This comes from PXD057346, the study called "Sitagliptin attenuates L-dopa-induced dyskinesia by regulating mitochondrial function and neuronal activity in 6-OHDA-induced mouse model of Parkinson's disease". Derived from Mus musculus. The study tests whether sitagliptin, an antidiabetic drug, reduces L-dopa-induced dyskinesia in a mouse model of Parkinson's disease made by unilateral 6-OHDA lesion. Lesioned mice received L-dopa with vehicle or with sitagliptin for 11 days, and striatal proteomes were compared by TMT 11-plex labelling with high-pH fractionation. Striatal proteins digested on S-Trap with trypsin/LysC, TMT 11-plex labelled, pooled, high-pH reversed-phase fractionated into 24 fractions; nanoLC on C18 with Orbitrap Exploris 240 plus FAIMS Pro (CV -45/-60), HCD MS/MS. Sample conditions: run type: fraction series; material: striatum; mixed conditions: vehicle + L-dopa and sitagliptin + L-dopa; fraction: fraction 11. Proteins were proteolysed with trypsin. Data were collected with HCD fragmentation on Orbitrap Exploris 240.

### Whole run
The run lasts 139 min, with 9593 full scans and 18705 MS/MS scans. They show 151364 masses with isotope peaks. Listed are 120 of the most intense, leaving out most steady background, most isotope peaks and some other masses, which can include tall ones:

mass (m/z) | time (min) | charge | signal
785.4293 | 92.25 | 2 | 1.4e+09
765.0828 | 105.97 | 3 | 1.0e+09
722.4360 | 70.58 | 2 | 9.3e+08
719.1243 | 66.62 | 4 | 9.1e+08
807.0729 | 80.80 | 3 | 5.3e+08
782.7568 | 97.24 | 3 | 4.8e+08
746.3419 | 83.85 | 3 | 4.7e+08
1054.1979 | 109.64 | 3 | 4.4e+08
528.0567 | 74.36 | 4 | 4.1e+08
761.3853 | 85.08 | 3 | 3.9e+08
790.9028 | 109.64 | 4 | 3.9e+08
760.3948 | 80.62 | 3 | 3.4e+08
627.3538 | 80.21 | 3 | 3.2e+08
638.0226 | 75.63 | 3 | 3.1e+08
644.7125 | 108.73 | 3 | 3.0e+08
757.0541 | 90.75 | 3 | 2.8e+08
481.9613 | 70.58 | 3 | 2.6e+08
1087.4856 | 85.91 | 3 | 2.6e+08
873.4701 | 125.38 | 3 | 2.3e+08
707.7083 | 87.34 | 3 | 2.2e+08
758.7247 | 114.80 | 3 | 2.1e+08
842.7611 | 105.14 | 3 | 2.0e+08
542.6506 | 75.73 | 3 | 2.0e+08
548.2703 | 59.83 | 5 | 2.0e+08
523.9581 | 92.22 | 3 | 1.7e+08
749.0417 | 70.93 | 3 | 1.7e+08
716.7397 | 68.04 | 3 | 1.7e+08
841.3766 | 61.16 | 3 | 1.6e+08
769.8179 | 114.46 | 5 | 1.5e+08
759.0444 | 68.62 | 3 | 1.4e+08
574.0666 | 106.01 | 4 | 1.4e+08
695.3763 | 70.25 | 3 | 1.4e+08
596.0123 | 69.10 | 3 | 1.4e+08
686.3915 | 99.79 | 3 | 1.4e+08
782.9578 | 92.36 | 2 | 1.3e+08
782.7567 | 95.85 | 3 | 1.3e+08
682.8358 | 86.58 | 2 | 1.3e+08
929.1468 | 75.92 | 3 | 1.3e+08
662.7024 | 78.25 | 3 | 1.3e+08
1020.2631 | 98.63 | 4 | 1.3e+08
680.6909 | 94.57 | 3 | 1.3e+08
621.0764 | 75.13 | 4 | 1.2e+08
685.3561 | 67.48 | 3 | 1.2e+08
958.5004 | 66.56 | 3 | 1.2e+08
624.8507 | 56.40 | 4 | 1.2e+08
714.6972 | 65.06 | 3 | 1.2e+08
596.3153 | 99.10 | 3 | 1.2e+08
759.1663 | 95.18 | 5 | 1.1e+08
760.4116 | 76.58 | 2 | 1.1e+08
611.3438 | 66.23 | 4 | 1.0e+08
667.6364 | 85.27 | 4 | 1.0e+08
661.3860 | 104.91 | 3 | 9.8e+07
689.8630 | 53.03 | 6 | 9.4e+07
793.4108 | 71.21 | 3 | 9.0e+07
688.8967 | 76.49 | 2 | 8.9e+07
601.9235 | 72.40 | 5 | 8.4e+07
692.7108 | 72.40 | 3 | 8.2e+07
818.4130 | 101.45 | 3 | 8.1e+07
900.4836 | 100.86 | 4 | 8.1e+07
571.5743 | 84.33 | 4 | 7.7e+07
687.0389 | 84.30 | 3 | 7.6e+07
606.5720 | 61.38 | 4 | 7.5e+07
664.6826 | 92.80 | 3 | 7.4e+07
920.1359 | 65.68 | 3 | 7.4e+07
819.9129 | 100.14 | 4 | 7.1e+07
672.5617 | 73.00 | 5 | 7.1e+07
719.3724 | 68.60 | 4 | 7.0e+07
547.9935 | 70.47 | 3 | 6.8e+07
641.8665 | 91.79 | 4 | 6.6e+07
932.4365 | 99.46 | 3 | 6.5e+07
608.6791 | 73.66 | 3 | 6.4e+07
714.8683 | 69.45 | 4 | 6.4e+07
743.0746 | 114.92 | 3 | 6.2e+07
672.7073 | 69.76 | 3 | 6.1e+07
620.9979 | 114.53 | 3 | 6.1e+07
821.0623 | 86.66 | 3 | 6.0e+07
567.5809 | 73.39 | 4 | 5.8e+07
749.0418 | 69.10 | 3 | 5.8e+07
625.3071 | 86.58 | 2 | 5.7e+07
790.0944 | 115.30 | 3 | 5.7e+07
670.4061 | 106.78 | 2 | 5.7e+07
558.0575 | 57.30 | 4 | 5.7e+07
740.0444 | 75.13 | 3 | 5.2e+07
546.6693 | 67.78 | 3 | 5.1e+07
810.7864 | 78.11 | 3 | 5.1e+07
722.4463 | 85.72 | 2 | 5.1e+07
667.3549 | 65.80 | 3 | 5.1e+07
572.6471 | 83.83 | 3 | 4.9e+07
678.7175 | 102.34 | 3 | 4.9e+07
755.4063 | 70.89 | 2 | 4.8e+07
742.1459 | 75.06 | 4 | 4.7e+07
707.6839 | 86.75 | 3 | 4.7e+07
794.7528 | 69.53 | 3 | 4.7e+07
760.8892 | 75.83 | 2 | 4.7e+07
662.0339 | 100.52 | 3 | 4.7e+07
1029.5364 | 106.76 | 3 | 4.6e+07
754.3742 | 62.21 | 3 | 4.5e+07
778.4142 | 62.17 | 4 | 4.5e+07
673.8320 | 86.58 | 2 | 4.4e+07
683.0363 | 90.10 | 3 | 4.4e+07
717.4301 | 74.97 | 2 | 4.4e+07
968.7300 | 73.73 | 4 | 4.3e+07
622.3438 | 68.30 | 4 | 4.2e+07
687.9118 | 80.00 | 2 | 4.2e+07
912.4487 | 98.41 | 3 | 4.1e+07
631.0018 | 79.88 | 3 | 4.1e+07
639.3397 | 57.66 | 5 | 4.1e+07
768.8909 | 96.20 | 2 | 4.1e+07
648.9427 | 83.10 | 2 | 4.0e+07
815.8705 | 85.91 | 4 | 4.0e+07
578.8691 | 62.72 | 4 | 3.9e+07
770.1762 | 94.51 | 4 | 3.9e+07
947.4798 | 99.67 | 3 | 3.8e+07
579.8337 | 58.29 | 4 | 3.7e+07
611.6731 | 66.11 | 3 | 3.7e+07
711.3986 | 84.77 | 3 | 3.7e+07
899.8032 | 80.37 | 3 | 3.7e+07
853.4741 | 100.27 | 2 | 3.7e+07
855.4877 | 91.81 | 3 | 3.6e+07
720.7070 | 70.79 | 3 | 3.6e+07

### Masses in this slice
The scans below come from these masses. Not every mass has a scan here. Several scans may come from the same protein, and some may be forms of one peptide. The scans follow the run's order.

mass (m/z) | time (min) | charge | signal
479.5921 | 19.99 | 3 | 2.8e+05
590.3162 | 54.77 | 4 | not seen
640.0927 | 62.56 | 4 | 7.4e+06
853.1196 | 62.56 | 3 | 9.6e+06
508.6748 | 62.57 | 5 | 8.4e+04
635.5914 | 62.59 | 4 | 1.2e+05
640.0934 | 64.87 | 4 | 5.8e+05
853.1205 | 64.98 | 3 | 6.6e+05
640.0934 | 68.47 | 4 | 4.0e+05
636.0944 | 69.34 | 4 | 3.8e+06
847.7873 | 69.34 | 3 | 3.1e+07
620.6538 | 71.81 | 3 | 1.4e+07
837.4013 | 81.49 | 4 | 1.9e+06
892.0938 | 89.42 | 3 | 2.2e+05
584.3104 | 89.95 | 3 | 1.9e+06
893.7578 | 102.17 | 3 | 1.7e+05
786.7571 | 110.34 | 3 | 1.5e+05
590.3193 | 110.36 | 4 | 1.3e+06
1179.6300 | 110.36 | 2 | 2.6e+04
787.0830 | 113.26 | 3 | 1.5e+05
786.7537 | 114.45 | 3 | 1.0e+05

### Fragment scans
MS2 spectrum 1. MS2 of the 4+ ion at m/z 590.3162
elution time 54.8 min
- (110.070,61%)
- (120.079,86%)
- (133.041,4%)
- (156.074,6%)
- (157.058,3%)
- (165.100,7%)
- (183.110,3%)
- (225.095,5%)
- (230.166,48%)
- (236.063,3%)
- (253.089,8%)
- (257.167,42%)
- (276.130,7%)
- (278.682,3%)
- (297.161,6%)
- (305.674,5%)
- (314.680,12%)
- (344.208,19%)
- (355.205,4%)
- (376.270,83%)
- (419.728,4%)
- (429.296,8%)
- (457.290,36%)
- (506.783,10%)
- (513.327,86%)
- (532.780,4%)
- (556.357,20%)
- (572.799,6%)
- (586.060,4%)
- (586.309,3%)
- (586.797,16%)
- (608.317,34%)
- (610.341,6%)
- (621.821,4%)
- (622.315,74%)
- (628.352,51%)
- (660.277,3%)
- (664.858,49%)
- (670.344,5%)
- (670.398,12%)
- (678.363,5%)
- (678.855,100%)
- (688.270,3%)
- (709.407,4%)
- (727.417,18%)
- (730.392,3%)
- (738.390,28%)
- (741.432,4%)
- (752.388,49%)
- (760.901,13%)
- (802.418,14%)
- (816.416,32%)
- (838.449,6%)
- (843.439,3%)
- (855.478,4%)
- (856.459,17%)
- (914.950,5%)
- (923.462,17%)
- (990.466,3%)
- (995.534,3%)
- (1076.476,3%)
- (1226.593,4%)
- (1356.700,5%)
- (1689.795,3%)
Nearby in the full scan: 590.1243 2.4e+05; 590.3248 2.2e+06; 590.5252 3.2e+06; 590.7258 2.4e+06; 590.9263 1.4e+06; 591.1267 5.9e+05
Interpreted peaks: 678.855 [b10(2+)]; 120.079 [Imm-F]; 513.327 [y2]; 376.270 [y1]; 622.315 [b9(2+)]; 110.070 [Imm-H]; 628.352 [y3]; 752.388 [b11(2+)]; 230.166 [whole tag]; 257.167 [y2(2+)]; 457.290 [b2]; 816.416 [b12(2+)]; 556.357 [b3]; 344.208 [b1]; 727.417 [y4]; 856.459 [b6]; 923.462 [b14(2+)]; 586.797 [b8(2+)]; 670.398 [b4]; 314.680 [y3(2+)]; 506.783 [b7(2+)]; 429.296 [a2]; 253.089 [internal DH]; 276.130 [internal FQ]; 610.341 [y3-18]; 838.449 [b6-18]; 305.674 [y3-18(2+)]; 225.095 [internal DH-28]; 914.950 [b14-17(2+)]; 670.344 [b10-17(2+)]; 1356.700 [b10]; 741.432 [b5]; 355.205 [y4-18(2+)]; 419.728 [y5-17(2+)]; 1226.593 [b9-17]; 586.060 [p-17(4+)]; 855.478 [y5]; 133.041 [Imm-C(cam)]; 709.407 [y4-18]; 995.534 [b7-17]; 586.309 [p-17(4+)+i]
Hits:
#1 (tmt)-NLVNADRC(cam)ALFQVDHK(tmt) (secure, 99%)
From: cAMP and cAMP-inhibited cGMP 3',5'-cyclic phosphodiesterase 10A (Pde10a, Q8CA95)

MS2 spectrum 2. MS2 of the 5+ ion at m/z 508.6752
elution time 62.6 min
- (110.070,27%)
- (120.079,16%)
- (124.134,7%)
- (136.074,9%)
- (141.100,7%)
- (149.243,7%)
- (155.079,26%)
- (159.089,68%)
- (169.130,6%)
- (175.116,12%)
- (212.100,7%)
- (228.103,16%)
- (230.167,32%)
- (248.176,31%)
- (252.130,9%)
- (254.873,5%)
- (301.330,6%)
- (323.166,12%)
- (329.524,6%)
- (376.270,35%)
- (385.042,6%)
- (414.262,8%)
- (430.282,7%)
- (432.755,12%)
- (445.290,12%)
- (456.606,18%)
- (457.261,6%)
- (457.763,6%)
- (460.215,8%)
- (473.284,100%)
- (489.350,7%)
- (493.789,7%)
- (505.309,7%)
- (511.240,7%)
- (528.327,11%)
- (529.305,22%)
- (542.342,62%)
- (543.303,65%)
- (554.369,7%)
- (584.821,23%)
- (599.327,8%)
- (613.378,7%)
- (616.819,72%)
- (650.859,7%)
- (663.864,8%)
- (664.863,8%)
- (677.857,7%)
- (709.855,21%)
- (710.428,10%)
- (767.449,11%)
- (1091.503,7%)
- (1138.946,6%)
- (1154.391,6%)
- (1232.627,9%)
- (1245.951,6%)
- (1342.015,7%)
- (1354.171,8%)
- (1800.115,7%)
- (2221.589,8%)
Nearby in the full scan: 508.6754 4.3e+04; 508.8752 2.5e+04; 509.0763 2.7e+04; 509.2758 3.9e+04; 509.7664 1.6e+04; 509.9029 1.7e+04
Interpreted peaks: 616.819 [b9(2+)]; 159.089 [Imm-W]; 543.303 [b8(2+)]; 542.342 [y3]; 376.270 [y1]; 230.167 [whole tag]; 155.079 [internal GP]; 709.855 [b10(2+)]; 432.755 [y7(2+)]; 445.290 [y2]; 323.166 [internal PGPA]; 767.449 [y6]; 710.428 [y5]; 1232.627 [b9]; 252.130 [internal PGP]; 613.378 [y4]; 212.100 [internal GPG]; 457.763 [b6(2+)+i]; 457.261 [b6(2+)]
Hits:
#1 (tmt)-VIRGEETAM(ox)WISGPGPAPS(-h2o)K(tmt) (probable, 90%)
From: cAMP and cAMP-inhibited cGMP 3',5'-cyclic phosphodiesterase 10A (Pde10a, Q8CA95)

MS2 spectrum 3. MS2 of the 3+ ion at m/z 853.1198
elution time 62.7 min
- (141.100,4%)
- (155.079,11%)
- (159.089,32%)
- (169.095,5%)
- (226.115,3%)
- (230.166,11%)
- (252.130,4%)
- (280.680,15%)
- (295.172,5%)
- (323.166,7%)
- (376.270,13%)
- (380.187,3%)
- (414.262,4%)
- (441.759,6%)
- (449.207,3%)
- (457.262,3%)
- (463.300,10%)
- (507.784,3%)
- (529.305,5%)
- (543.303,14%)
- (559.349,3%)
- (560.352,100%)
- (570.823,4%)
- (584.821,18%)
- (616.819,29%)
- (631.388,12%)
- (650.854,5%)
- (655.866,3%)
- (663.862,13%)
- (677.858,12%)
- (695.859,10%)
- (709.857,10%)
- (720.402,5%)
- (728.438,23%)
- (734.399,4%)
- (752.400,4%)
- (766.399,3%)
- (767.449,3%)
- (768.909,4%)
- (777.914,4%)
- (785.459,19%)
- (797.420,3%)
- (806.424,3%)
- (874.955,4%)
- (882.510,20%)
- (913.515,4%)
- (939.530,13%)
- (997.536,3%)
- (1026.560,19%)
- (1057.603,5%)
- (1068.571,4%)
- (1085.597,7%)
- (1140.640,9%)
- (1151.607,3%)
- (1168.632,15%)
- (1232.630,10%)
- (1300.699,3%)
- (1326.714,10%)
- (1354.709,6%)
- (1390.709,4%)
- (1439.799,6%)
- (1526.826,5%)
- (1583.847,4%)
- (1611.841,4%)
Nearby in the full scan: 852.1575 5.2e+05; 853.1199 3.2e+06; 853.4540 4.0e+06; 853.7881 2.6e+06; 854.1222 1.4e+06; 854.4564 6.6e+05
Compared with scan 2, the neutral mass is about 18.00 Da heavier. Recurring here: that scan's b6(2+), b8(2+), b9, b9(2+), b10(2+) and y1. Moved by the same mass, divided by the ion's charge: scan 2's y3 to 560.352, y4 to 631.388, y5 to 728.438, y6 to 785.459, y7(2+) to 441.759.
Interpreted peaks: 560.352 [y3]; 159.089 [Imm-W]; 616.819 [b9(2+)]; 728.438 [y5]; 882.510 [y7]; 785.459 [y6]; 1026.560 [y9]; 1168.632 [b9-64]; 280.680 [y3(2+)]; 543.303 [b8(2+)]; 939.530 [y8]; 376.270 [y1]; 631.388 [y4]; 230.166 [whole tag]; 155.079 [internal GP]; 463.300 [y2]; 1232.630 [b9]; 709.857 [b10(2+)]; 1085.597 [b8]; 323.166 [internal PGPA]; 1354.709 [b10-64]; 441.759 [y7(2+)]; 1057.603 [a8]; 169.095 [internal PA]; 1611.841 [b13-64]; 141.100 [internal PA-28]; 1068.571 [b8-17]; 252.130 [internal PGP]; 913.515 [b6]; 766.399 [b11(2+)]; 997.536 [b7-17]; 226.115 [internal GPA]; 507.784 [b7(2+)]; 767.449 [b5-17]; 457.262 [b6(2+)]
Hits:
#1 (tmt)-VIRGEETAM(ox)WISGPGPAPSK(tmt) (secure, 99%)
From: cAMP and cAMP-inhibited cGMP 3',5'-cyclic phosphodiesterase 10A (Pde10a, Q8CA95)

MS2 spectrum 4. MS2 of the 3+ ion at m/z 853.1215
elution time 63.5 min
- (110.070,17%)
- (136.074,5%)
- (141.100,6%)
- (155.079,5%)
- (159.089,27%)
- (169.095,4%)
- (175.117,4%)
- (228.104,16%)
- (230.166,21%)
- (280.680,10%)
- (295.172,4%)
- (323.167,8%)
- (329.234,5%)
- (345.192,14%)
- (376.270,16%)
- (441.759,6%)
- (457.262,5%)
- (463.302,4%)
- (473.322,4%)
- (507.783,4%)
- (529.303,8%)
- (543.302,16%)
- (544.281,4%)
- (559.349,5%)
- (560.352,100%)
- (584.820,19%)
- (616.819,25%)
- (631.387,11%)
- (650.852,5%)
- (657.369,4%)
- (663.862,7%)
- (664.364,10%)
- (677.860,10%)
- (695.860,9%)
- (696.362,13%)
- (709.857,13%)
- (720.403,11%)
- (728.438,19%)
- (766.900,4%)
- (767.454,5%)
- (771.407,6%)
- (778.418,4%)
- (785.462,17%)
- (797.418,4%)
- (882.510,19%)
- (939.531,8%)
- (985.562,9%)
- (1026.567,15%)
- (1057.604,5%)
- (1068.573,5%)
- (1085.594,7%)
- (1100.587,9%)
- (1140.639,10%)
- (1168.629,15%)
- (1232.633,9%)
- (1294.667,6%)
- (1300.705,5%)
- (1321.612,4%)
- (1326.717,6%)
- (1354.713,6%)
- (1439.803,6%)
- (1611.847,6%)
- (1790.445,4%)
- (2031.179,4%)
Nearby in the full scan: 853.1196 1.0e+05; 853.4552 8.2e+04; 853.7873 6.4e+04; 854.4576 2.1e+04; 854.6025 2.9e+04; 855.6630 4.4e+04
Same precursor as scan 3. Recurring here: scan 3's y3(2+), y4, y5, y6, y7, y7(2+), y8 and y9.
Interpreted peaks: 560.352 [y3]; 159.089 [Imm-W]; 616.819 [b9(2+)]; 230.166 [whole tag]; 728.438 [y5]; 882.510 [y7]; 785.462 [y6]; 543.302 [b8(2+)]; 376.270 [y1]; 1168.629 [b9-64]; 1026.567 [y9]; 709.857 [b10(2+)]; 631.387 [y4]; 280.680 [y3(2+)]; 1232.633 [b9]; 939.531 [y8]; 323.167 [internal PGPA]; 1085.594 [b8]; 141.100 [internal PA-28]; 441.759 [y7(2+)]; 1611.847 [b13-64]; 1354.713 [b10-64]; 1068.573 [b8-17]; 329.234 [b1]; 155.079 [internal GP]; 767.454 [b5-17]; 1057.604 [a8]; 457.262 [b6(2+)]; 169.095 [internal PA]; 463.302 [y2]; 507.783 [b7(2+)]
Hits:
#1 (tmt)-VIRGEETAM(ox)WISGPGPAPSK(tmt) (secure, 99%)
From: cAMP and cAMP-inhibited cGMP 3',5'-cyclic phosphodiesterase 10A (Pde10a, Q8CA95)

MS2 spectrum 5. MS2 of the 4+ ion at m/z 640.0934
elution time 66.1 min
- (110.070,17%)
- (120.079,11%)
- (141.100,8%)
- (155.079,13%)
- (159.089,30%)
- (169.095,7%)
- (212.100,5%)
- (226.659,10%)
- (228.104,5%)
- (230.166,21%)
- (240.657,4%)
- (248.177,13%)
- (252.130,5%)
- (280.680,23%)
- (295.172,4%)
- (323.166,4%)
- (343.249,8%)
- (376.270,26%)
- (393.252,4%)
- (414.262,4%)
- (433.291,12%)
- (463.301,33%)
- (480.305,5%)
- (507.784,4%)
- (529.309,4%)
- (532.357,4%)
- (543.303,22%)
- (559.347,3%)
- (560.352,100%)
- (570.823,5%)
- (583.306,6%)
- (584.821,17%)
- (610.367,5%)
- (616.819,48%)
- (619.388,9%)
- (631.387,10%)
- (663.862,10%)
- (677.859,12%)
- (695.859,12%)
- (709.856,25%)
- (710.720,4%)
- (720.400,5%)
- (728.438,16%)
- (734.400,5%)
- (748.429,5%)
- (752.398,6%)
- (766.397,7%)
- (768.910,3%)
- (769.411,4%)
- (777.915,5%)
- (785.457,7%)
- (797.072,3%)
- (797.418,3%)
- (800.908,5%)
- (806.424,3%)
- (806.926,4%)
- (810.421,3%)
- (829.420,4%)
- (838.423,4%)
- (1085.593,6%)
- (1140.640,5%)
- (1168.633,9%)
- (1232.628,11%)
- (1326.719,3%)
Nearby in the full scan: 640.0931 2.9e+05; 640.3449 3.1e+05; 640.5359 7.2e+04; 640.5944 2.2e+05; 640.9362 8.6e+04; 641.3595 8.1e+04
Same neutral mass as scan 4, in a different charge state, but 3 min later. Recurring here: that scan's b10(2+), y1, y2, y3, y3(2+), y4, y5 and y6.
Interpreted peaks: 560.352 [y3]; 616.819 [b9(2+)]; 463.301 [y2]; 159.089 [Imm-W]; 376.270 [y1]; 709.856 [b10(2+)]; 280.680 [y3(2+)]; 543.303 [b8(2+)]; 230.166 [whole tag]; 728.438 [y5]; 155.079 [internal GP]; 1232.628 [b9]; 631.387 [y4]; 1168.633 [b9-64]; 141.100 [internal PA-28]; 785.457 [y6]; 169.095 [internal PA]; 766.397 [b11(2+)]; 1085.593 [b8]; 212.100 [internal GPG]; 252.130 [internal PGP]; 800.908 [b12-18(2+)]; 507.784 [b7(2+)]; 323.166 [internal PGPA]; 838.423 [b13(2+)]; 829.420 [b13-18(2+)]
Hits:
#1 (tmt)-VIRGEETAM(ox)WISGPGPAPSK(tmt) (secure, 99%)
From: cAMP and cAMP-inhibited cGMP 3',5'-cyclic phosphodiesterase 10A (Pde10a, Q8CA95)

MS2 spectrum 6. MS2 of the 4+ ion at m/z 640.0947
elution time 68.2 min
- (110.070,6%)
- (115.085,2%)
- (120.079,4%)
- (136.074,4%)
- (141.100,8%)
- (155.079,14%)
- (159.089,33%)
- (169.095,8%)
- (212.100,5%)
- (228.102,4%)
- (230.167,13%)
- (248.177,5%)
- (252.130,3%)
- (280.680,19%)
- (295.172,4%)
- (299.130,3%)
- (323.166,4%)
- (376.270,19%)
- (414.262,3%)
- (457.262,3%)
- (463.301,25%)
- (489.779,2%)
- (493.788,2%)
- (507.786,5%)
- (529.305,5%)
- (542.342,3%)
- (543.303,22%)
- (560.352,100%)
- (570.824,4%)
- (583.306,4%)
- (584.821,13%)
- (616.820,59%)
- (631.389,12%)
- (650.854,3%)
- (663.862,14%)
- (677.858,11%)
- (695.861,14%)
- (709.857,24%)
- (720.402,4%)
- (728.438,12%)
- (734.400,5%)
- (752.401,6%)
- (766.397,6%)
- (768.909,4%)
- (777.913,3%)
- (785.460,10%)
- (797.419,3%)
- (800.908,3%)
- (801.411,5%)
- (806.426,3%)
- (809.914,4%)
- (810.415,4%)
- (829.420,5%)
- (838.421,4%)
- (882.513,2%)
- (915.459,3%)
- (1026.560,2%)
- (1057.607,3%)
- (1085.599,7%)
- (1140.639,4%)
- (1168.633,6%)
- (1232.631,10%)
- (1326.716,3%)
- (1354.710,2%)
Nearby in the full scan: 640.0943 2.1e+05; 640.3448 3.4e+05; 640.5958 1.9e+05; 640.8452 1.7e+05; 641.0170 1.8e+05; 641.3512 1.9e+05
Same precursor as scan 5, but 2 min later. The peaks in common include scan 5's b13(2+), y1, y2, y3, y3(2+), y4, y5 and y6.
Interpreted peaks: 560.352 [y3]; 616.820 [b9(2+)]; 159.089 [Imm-W]; 463.301 [y2]; 709.857 [b10(2+)]; 543.303 [b8(2+)]; 376.270 [y1]; 280.680 [y3(2+)]; 155.079 [internal GP]; 230.167 [whole tag]; 728.438 [y5]; 631.389 [y4]; 785.460 [y6]; 1232.631 [b9]; 141.100 [internal PA-28]; 169.095 [internal PA]; 1085.599 [b8]; 766.397 [b11(2+)]; 1168.633 [b9-64]; 507.786 [b7(2+)]; 829.420 [b13-18(2+)]; 212.100 [internal GPG]; 801.411 [b12-18(2+)+i]; 810.415 [b12(2+)+i]; 838.421 [b13(2+)]; 323.166 [internal PGPA]; 809.914 [b12(2+)]; 542.342 [y3-18]; 252.130 [internal PGP]; 915.459 [b15(2+)]; 1057.607 [a8]; 800.908 [b12-18(2+)]; 299.130 [internal SGPG]; 457.262 [b6(2+)]; 1354.710 [b10-64]; 1026.560 [y9]; 882.513 [y7]
Hits:
#1 (tmt)-VIRGEETAM(ox)WISGPGPAPSK(tmt) (secure, 99%)
From: cAMP and cAMP-inhibited cGMP 3',5'-cyclic phosphodiesterase 10A (Pde10a, Q8CA95)

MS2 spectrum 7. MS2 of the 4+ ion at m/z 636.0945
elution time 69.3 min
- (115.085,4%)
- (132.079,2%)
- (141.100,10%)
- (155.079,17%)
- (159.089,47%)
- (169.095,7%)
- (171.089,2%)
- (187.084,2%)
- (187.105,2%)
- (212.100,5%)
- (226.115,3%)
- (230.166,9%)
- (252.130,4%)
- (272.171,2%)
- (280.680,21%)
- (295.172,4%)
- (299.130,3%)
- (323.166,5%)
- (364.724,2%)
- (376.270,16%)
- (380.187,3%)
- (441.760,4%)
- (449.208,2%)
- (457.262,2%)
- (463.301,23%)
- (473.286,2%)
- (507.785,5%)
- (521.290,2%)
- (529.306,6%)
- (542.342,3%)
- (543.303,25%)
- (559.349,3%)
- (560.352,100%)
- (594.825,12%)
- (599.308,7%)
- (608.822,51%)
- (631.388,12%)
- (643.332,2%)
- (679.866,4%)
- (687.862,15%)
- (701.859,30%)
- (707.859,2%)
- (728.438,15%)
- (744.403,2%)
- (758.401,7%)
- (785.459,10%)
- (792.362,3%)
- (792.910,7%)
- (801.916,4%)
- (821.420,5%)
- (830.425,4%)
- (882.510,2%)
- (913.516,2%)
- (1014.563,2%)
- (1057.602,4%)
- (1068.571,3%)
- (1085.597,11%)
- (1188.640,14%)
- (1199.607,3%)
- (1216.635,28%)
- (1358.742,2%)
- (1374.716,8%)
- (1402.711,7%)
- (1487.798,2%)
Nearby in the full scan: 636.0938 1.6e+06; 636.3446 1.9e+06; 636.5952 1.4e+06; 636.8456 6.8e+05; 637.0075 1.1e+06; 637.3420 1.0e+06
Against scan 3, this peptide measures about 15.99 Da lighter. Recurring here: that scan's y2, y3, y3(2+), y4, y5, y6, y7 and y7(2+). Moved by the same mass, divided by the ion's charge: scan 3's b9 to 1216.635, b9(2+) to 608.822, b10(2+) to 701.859, b11(2+) to 758.401.
Interpreted peaks: 560.352 [y3]; 608.822 [b9(2+)]; 159.089 [Imm-W]; 701.859 [b10(2+)]; 1216.635 [b9]; 543.303 [b8(2+)]; 463.301 [y2]; 280.680 [y3(2+)]; 155.079 [internal GP]; 376.270 [y1]; 728.438 [y5]; 1188.640 [a9]; 631.388 [y4]; 1085.597 [b8]; 785.459 [y6]; 141.100 [internal PA-28]; 230.166 [whole tag]; 1374.716 [a10]; 758.401 [b11(2+)]; 1402.711 [b10]; 169.095 [internal PA]; 792.910 [b12-18(2+)]; 821.420 [b13-18(2+)]; 507.785 [b7(2+)]; 323.166 [internal PGPA]; 212.100 [internal GPG]; 830.425 [b13(2+)]; 1057.602 [a8]; 252.130 [internal PGP]; 441.760 [y7(2+)]; 801.916 [b12(2+)]; 226.115 [internal GPA]; 1199.607 [b9-17]; 1068.571 [b8-17]; 299.130 [internal SGPG]; 542.342 [y3-18]; 882.510 [y7]; 457.262 [b6(2+)]; 913.516 [b6]; 364.724 [y5(2+)]; 1014.563 [b7]
Hits:
#1 (tmt)-VIRGEETAMWISGPGPAPSK(tmt) (secure, 99%)
From: cAMP and cAMP-inhibited cGMP 3',5'-cyclic phosphodiesterase 10A (Pde10a, Q8CA95)

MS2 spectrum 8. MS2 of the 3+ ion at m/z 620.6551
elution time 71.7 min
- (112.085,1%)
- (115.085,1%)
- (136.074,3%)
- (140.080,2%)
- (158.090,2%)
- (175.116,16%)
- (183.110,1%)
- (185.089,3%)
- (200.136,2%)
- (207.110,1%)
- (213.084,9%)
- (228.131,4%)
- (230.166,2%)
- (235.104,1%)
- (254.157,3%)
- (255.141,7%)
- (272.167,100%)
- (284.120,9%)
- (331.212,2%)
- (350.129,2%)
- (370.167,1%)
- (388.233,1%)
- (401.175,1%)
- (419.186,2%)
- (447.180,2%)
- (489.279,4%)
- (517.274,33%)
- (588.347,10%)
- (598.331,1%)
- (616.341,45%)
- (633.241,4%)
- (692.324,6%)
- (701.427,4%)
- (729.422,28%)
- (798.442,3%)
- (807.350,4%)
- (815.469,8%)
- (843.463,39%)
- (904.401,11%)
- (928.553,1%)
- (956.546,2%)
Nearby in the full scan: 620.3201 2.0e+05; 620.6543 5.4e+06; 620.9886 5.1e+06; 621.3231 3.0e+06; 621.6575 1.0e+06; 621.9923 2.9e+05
Interpreted peaks: 272.167 [y2]; 616.341 [b4]; 843.463 [b6]; 517.274 [b3]; 729.422 [b5]; 175.116 [y1]; 904.401 [y8]; 588.347 [a4]; 284.120 [internal PDA]; 213.084 [internal PD]; 815.469 [a6]; 255.141 [y2-17]; 692.324 [y6]; 701.427 [a5]; 489.279 [a3]; 228.131 [internal LN]; 633.241 [internal PDAYAD]; 807.350 [y7]; 254.157 [y2-18]; 185.089 [internal PD-28]; 136.074 [Imm-Y]; 230.166 [whole tag]; 200.136 [internal LN-28]; 331.212 [b1]; 956.546 [b7]; 350.129 [internal DAY]; 447.180 [internal PDAY]; 158.090 [y1-17]; 928.553 [a7]; 388.233 [b2]; 207.110 [internal AY-28]; 598.331 [b4-18]; 112.085 [Imm-R-17]; 235.104 [internal AY]; 370.167 [y3-17]
Hits:
#1 (tmt)-TGEVLNIPDAYADPR (secure, 99%)
From: cAMP and cAMP-inhibited cGMP 3',5'-cyclic phosphodiesterase 10A (Pde10a, Q8CA95)

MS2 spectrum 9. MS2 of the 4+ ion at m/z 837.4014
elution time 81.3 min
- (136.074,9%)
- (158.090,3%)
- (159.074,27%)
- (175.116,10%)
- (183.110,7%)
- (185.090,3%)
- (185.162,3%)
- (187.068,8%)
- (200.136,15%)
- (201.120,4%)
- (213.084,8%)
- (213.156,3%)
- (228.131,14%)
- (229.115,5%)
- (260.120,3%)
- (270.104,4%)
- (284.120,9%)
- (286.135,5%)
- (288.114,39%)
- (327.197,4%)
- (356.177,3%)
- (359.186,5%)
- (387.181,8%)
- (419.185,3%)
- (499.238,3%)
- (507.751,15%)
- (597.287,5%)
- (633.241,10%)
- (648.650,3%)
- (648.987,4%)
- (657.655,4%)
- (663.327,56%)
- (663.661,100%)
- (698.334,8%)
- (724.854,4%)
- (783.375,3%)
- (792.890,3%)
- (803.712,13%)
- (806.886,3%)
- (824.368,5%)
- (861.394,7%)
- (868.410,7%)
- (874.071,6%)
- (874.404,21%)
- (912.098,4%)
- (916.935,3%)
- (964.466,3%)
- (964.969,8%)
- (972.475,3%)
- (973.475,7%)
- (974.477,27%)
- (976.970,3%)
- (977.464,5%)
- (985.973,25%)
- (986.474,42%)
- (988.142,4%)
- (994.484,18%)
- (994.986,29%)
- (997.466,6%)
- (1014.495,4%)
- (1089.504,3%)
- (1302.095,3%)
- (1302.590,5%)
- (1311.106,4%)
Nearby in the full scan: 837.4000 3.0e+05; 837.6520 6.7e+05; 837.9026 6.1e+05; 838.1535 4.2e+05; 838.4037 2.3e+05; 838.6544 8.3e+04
Interpreted peaks: 663.661 [y16(3+)+i]; 663.327 [y16(3+)]; 986.474 [y16-17(2+)+i]; 288.114 [b3]; 994.986 [y16(2+)+i]; 159.074 [b2]; 974.477 [y8]; 985.973 [y16-17(2+)]; 994.484 [y16(2+)]; 175.116 [y1]; 633.241 [internal PDAYAD]; 136.074 [Imm-Y]; 284.120 [internal PDA]; 698.334 [y6]; 387.181 [b4]; 861.394 [y7]; 874.071 [y22(3+)]; 359.186 [a4]; 286.135 [internal GEV]; 597.287 [y5]; 1302.590 [y22-17(2+)+i]; 327.197 [internal VLN]; 270.104 [b3-18]; 260.120 [a3]; 1089.504 [y9]; 806.886 [b15(2+)]; 158.090 [y1-17]; 1302.095 [y22-17(2+)]
Hits:
#1 TGEVLNIPDAYADPRFNREVDLYTGYTTR (probable, 90%)
From: cAMP and cAMP-inhibited cGMP 3',5'-cyclic phosphodiesterase 10A (Pde10a, Q8CA95)

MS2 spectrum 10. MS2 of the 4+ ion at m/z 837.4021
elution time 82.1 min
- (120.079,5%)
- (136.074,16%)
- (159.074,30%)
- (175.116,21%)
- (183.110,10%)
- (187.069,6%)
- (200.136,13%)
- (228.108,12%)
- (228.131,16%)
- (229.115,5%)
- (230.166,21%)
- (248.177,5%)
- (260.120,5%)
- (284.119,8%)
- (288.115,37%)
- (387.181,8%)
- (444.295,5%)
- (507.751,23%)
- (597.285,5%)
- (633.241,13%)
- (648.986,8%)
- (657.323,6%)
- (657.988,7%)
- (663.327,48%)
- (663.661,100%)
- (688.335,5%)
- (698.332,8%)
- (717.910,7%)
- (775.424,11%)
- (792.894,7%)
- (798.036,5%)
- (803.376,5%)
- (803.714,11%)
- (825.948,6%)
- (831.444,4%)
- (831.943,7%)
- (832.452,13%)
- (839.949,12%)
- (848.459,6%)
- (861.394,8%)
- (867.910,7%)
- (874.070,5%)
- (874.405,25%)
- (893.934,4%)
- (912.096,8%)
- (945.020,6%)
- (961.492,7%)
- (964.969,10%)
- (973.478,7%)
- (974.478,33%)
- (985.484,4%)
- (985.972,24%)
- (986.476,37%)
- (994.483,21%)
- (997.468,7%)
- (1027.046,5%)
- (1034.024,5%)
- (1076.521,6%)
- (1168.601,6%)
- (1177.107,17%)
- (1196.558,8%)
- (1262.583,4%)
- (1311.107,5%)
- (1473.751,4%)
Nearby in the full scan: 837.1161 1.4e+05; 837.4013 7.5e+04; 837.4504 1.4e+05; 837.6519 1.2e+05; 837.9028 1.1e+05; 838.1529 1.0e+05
The same precursor as scan 9. Recurring here: that scan's y1, y5, y6, y7, y8, y16(2+), y16(3+) and y22(3+).
Interpreted peaks: 663.661 [y16(3+)+i]; 663.327 [y16(3+)]; 288.115 [b3]; 986.476 [y16-17(2+)+i]; 974.478 [y8]; 159.074 [b2]; 985.972 [y16-17(2+)]; 175.116 [y1]; 994.483 [y16(2+)]; 136.074 [Imm-Y]; 633.241 [internal PDAYAD]; 803.714 [y20(3+)+i]; 861.394 [y7]; 387.181 [b4]; 284.119 [internal PDA]; 698.332 [y6]; 867.910 [y14(2+)]; 260.120 [a3]; 120.079 [Imm-F]; 874.070 [y22(3+)]; 803.376 [y20(3+)]; 597.285 [y5]; 985.484 [y16-18(2+)]
Hits:
#1 TGEVLNIPDAYADPRFNREVDLYTGYTTR (probable, 90%)
From: cAMP and cAMP-inhibited cGMP 3',5'-cyclic phosphodiesterase 10A (Pde10a, Q8CA95)

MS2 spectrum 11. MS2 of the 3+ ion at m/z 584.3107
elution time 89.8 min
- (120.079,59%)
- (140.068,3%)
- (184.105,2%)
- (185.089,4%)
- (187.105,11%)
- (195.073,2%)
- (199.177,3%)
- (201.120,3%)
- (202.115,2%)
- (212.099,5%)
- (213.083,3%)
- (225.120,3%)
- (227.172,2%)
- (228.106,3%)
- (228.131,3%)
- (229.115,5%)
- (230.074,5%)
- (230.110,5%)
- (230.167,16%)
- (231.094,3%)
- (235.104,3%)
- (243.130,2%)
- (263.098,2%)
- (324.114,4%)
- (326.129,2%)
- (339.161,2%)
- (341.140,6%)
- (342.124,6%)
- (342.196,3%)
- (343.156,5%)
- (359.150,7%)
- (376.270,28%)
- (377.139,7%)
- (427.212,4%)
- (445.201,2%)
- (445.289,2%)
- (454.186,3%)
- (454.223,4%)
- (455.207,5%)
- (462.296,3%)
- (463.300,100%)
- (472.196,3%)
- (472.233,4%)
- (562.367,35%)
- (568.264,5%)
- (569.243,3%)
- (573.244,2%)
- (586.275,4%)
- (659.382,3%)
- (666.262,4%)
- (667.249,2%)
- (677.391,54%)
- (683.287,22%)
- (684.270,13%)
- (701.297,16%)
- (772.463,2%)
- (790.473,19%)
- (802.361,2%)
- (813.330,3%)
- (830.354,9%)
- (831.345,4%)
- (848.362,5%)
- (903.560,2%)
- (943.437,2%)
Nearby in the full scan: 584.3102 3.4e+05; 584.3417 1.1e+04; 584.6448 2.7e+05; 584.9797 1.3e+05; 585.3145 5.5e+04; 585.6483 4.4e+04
Interpreted peaks: 463.300 [y2]; 120.079 [Imm-F]; 677.391 [y4]; 562.367 [y3]; 376.270 [y1]; 683.287 [b6-18]; 790.473 [y5]; 230.167 [whole tag]; 701.297 [b6]; 684.270 [b6-17]; 187.105 [internal VS]; 830.354 [b7-18]; 359.150 [b3]; 377.139 [internal NDF]; 341.140 [b3-18]; 342.124 [b3-17]; 230.110 [b2]; 343.156 [internal LND]; 212.099 [b2-18]; 230.074 [internal ND]; 229.115 [internal LD]; 848.362 [b7]; 455.207 [b4-17]; 568.264 [b5-18]; 454.223 [b4-18]; 586.275 [b5]; 831.345 [b7-17]; 472.233 [b4]; 659.382 [y4-18]; 342.196 [internal LLD]; 199.177 [internal LL-28]; 231.094 [internal TE]; 569.243 [b5-17]; 228.131 [internal LN]; 472.196 [internal ELND]; 213.083 [b2-17]; 225.120 [internal EL-18]; 235.104 [internal DF-28]; 201.120 [internal LD-28]; 943.437 [b8-18]; 445.289 [y2-18]; 263.098 [internal DF]; 903.560 [y6]; 772.463 [y5-18]; 227.172 [internal LL]; 202.115 [a2]; 243.130 [internal EL]
Hits:
#1 QTELNDFLLDVSK(tmt) (secure, 99%)
From: cAMP and cAMP-inhibited cGMP 3',5'-cyclic phosphodiesterase 10A (Pde10a, Q8CA95)

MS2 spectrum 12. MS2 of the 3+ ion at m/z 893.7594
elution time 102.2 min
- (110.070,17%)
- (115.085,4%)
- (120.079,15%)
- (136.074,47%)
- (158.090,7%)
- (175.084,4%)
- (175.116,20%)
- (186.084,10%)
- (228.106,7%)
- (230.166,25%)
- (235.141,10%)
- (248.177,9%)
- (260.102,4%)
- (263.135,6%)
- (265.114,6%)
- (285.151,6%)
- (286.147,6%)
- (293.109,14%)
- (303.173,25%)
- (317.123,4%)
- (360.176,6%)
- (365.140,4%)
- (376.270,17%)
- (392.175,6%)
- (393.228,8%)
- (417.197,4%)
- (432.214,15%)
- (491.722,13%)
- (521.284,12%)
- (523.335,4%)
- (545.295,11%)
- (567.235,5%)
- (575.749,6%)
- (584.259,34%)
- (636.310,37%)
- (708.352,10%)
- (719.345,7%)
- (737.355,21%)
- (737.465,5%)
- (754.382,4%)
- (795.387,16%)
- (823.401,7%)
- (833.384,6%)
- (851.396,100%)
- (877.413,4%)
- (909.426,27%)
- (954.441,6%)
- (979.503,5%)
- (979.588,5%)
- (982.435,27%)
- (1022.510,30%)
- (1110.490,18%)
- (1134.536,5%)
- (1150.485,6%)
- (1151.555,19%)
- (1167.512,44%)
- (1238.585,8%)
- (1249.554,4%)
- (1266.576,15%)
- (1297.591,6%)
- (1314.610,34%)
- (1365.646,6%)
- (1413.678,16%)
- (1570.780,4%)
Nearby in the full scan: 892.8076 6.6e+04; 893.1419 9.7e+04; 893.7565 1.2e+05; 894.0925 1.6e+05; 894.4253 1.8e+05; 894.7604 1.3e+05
Interpreted peaks: 851.396 [b5]; 136.074 [Imm-Y]; 1167.512 [b8]; 636.310 [b3]; 1314.610 [y10]; 1022.510 [y8]; 909.426 [y7]; 982.435 [b6]; 303.173 [y2]; 230.166 [whole tag]; 737.355 [b4]; 175.116 [y1]; 1151.555 [y9]; 1110.490 [b7]; 1413.678 [y11]; 795.387 [y6]; 1266.576 [b9]; 432.214 [y3]; 293.109 [internal YE]; 521.284 [b2]; 545.295 [y4]; 186.084 [internal QG]; 708.352 [y5]; 235.141 [internal VY-28]; 393.228 [b1]; 1238.585 [a9]; 719.345 [b4-18]; 158.090 [y1-17]; 823.401 [a5]; 1297.591 [y10-17]; 833.384 [b5-18]; 1150.485 [b8-17]; 285.151 [internal QGV]; 286.147 [y2-17]; 263.135 [internal VY]; 265.114 [internal YE-28]; 1365.646 [b10]; 954.441 [a6]; 392.175 [internal VYE]; 1249.554 [b9-17]; 317.123 [internal MQG]; 365.140 [internal NSY]; 260.102 [internal MQ]
Hits:
#1 (tmt)-YQDTNMQGVVYELNSYIEQR (secure, 99%)
From: cAMP and cAMP-inhibited cGMP 3',5'-cyclic phosphodiesterase 10A (Pde10a, Q8CA95)

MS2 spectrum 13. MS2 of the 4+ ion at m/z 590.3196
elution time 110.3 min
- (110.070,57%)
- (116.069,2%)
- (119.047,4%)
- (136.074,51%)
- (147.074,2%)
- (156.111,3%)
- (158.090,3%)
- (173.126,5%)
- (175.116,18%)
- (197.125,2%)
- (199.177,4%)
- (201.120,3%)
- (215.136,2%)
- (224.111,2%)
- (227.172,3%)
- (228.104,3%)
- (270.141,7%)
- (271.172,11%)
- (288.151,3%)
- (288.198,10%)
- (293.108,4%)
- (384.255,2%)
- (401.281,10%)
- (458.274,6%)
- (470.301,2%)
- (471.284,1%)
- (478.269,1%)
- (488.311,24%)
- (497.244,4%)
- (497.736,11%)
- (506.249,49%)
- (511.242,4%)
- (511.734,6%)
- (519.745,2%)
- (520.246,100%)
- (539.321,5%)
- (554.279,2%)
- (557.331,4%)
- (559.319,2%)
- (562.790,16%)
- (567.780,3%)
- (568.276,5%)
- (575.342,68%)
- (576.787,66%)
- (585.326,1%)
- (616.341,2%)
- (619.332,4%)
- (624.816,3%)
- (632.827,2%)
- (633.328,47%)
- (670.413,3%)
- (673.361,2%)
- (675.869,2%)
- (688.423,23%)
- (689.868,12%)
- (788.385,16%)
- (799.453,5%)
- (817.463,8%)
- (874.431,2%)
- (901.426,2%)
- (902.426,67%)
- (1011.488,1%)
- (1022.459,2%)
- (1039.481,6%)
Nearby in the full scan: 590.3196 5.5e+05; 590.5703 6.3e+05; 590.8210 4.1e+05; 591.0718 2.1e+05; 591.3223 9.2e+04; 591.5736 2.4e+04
Interpreted peaks: 520.246 [b8(2+)]; 575.342 [y5]; 902.426 [b7]; 576.787 [b9(2+)]; 110.070 [Imm-H]; 136.074 [Imm-Y]; 633.328 [b10(2+)]; 488.311 [y4]; 688.423 [y6]; 175.116 [y1]; 788.385 [b6]; 689.868 [b11(2+)]; 271.172 [y2-17]; 288.198 [y2]; 401.281 [y3]; 817.463 [y7]; 270.141 [internal LSS-18]; 511.734 [b8-17(2+)]; 1039.481 [b8]; 458.274 [b2]; 173.126 [internal LS-28]; 568.276 [b9-17(2+)]; 799.453 [y7-18]; 199.177 [internal LL-28]; 511.242 [b8-18(2+)]; 557.331 [y5-18]; 293.108 [internal YE]; 288.151 [internal LSS]; 567.780 [b9-18(2+)]; 624.816 [b10-17(2+)]; 158.090 [y1-17]; 670.413 [y6-18]; 227.172 [internal LL]; 201.120 [internal LS]; 874.431 [a7]; 470.301 [y4-18]; 673.361 [b5]; 559.319 [b3]; 384.255 [y3-17]; 1022.459 [b8-17]; 616.341 [b4]; 1011.488 [a8]; 471.284 [y4-17]; 478.269 [internal NHLL]
Hits:
#1 (tmt)-LDTGGDNHLLLYELSSIIR (secure, 99%)
From: cAMP and cAMP-inhibited cGMP 3',5'-cyclic phosphodiesterase 10A (Pde10a, Q8CA95)

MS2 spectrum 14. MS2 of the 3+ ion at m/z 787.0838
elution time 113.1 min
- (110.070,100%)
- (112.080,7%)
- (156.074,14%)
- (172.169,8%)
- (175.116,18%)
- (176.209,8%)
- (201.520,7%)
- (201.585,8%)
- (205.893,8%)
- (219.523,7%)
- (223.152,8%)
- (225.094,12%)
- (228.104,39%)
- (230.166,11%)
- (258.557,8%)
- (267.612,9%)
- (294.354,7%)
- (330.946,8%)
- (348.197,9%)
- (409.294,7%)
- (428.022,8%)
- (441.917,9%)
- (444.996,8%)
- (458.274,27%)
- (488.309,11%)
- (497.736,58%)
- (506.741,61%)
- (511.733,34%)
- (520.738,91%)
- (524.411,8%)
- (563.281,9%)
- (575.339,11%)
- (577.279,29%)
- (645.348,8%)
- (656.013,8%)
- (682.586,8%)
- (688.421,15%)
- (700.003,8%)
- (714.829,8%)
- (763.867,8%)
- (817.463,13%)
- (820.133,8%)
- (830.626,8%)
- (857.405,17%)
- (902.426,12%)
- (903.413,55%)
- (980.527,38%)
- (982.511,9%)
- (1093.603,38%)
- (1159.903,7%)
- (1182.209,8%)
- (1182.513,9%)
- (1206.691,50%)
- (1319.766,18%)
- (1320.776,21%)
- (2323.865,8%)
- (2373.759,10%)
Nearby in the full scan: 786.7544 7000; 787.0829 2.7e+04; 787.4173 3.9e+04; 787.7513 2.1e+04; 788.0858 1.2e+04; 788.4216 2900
Relative to scan 13, this peptide measures about 0.98 Da heavier. The peaks in common include that scan's b2, y1, y4, y5, y6 and y7. Moved by the same mass, divided by the ion's charge: that scan's b7 to 903.413, b8(2+) to 520.738, b9(2+) to 577.279.
Interpreted peaks: 110.070 [Imm-H]; 520.738 [b8(2+)]; 903.413 [b7]; 1206.691 [y10]; 1093.603 [y9]; 980.527 [y8]; 511.733 [b8-18(2+)]; 577.279 [b9(2+)]; 458.274 [b2]; 1320.776 [y11+i]; 175.116 [y1]; 1319.766 [y11]; 688.421 [y6]; 817.463 [y7]; 488.309 [y4]; 230.166 [whole tag]; 575.339 [y5]
Hits:
#1 (tmt)-LDTGGDN(deam)HLLLYELSSIIR (probable, 85%)
#2 something unlisted (outside chance, 15%)
From: cAMP and cAMP-inhibited cGMP 3',5'-cyclic phosphodiesterase 10A (Pde10a, Q8CA95)

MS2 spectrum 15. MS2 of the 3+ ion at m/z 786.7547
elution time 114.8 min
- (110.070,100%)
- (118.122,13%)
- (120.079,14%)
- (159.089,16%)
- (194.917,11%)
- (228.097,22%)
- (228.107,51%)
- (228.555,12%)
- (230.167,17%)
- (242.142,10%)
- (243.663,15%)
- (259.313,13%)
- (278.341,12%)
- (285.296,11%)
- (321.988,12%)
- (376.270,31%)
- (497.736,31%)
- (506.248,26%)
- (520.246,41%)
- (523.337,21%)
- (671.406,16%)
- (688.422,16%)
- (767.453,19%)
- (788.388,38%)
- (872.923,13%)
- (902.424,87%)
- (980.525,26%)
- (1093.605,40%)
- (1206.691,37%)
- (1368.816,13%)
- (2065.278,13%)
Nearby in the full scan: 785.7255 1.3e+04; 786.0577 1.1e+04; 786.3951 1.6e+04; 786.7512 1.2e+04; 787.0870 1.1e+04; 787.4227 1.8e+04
Same neutral mass as scan 13, in a different charge state, but 4 min later. The peaks in common include scan 13's b6, b7, b8(2+) and y6.
Interpreted peaks: 110.070 [Imm-H]; 902.424 [b7]; 520.246 [b8(2+)]; 1093.605 [y9]; 788.388 [b6]; 1206.691 [y10]; 980.525 [y8]; 230.167 [whole tag]; 688.422 [y6]; 671.406 [y6-17]
Hits:
#1 (tmt)-LDTGGDNHLLLYELSSIIR (probable, 90%)
From: cAMP and cAMP-inhibited cGMP 3',5'-cyclic phosphodiesterase 10A (Pde10a, Q8CA95)

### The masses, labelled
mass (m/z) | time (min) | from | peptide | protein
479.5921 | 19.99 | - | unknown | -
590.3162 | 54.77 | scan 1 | (tmt)-NLVNADRC(cam)ALFQVDHK(tmt) | Pde10a
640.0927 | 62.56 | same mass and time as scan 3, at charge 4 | (tmt)-VIRGEETAM(ox)WISGPGPAPSK(tmt) | Pde10a
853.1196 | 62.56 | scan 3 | (tmt)-VIRGEETAM(ox)WISGPGPAPSK(tmt) | Pde10a
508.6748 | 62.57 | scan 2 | (tmt)-VIRGEETAM(ox)WISGPGPAPS(-h2o)K(tmt) | Pde10a
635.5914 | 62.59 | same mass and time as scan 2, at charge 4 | (tmt)-VIRGEETAM(ox)WISGPGPAPS(-h2o)K(tmt) | Pde10a
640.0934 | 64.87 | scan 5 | (tmt)-VIRGEETAM(ox)WISGPGPAPSK(tmt) | Pde10a
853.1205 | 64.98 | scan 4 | (tmt)-VIRGEETAM(ox)WISGPGPAPSK(tmt) | Pde10a
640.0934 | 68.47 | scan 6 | (tmt)-VIRGEETAM(ox)WISGPGPAPSK(tmt) | Pde10a
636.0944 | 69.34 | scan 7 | (tmt)-VIRGEETAMWISGPGPAPSK(tmt) | Pde10a
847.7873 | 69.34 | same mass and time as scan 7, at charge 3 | (tmt)-VIRGEETAMWISGPGPAPSK(tmt) | Pde10a
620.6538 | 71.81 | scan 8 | (tmt)-TGEVLNIPDAYADPR | Pde10a
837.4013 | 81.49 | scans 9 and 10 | TGEVLNIPDAYADPRFNREVDLYTGYTTR | Pde10a
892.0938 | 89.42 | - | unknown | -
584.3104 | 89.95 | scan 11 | QTELNDFLLDVSK(tmt) | Pde10a
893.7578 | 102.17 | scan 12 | (tmt)-YQDTNMQGVVYELNSYIEQR | Pde10a
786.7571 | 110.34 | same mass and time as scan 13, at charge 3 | (tmt)-LDTGGDNHLLLYELSSIIR | Pde10a
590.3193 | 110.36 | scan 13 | (tmt)-LDTGGDNHLLLYELSSIIR | Pde10a
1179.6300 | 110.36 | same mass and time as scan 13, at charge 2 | (tmt)-LDTGGDNHLLLYELSSIIR | Pde10a
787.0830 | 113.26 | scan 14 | (tmt)-LDTGGDN(deam)HLLLYELSSIIR | Pde10a
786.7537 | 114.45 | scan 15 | (tmt)-LDTGGDNHLLLYELSSIIR | Pde10a

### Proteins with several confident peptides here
- Scans 1, 2, 3, 4, 5, 6, 7, 8, 9, 10, 11, 12, 13, 14 and 15: 7 peptides of cAMP and cAMP-inhibited cGMP 3',5'-cyclic phosphodiesterase 10A (Pde10a, Q8CA95). These scans cover residues 70-108, 250-262, 284-299, 341-369 and 759-778 of its 790 residues.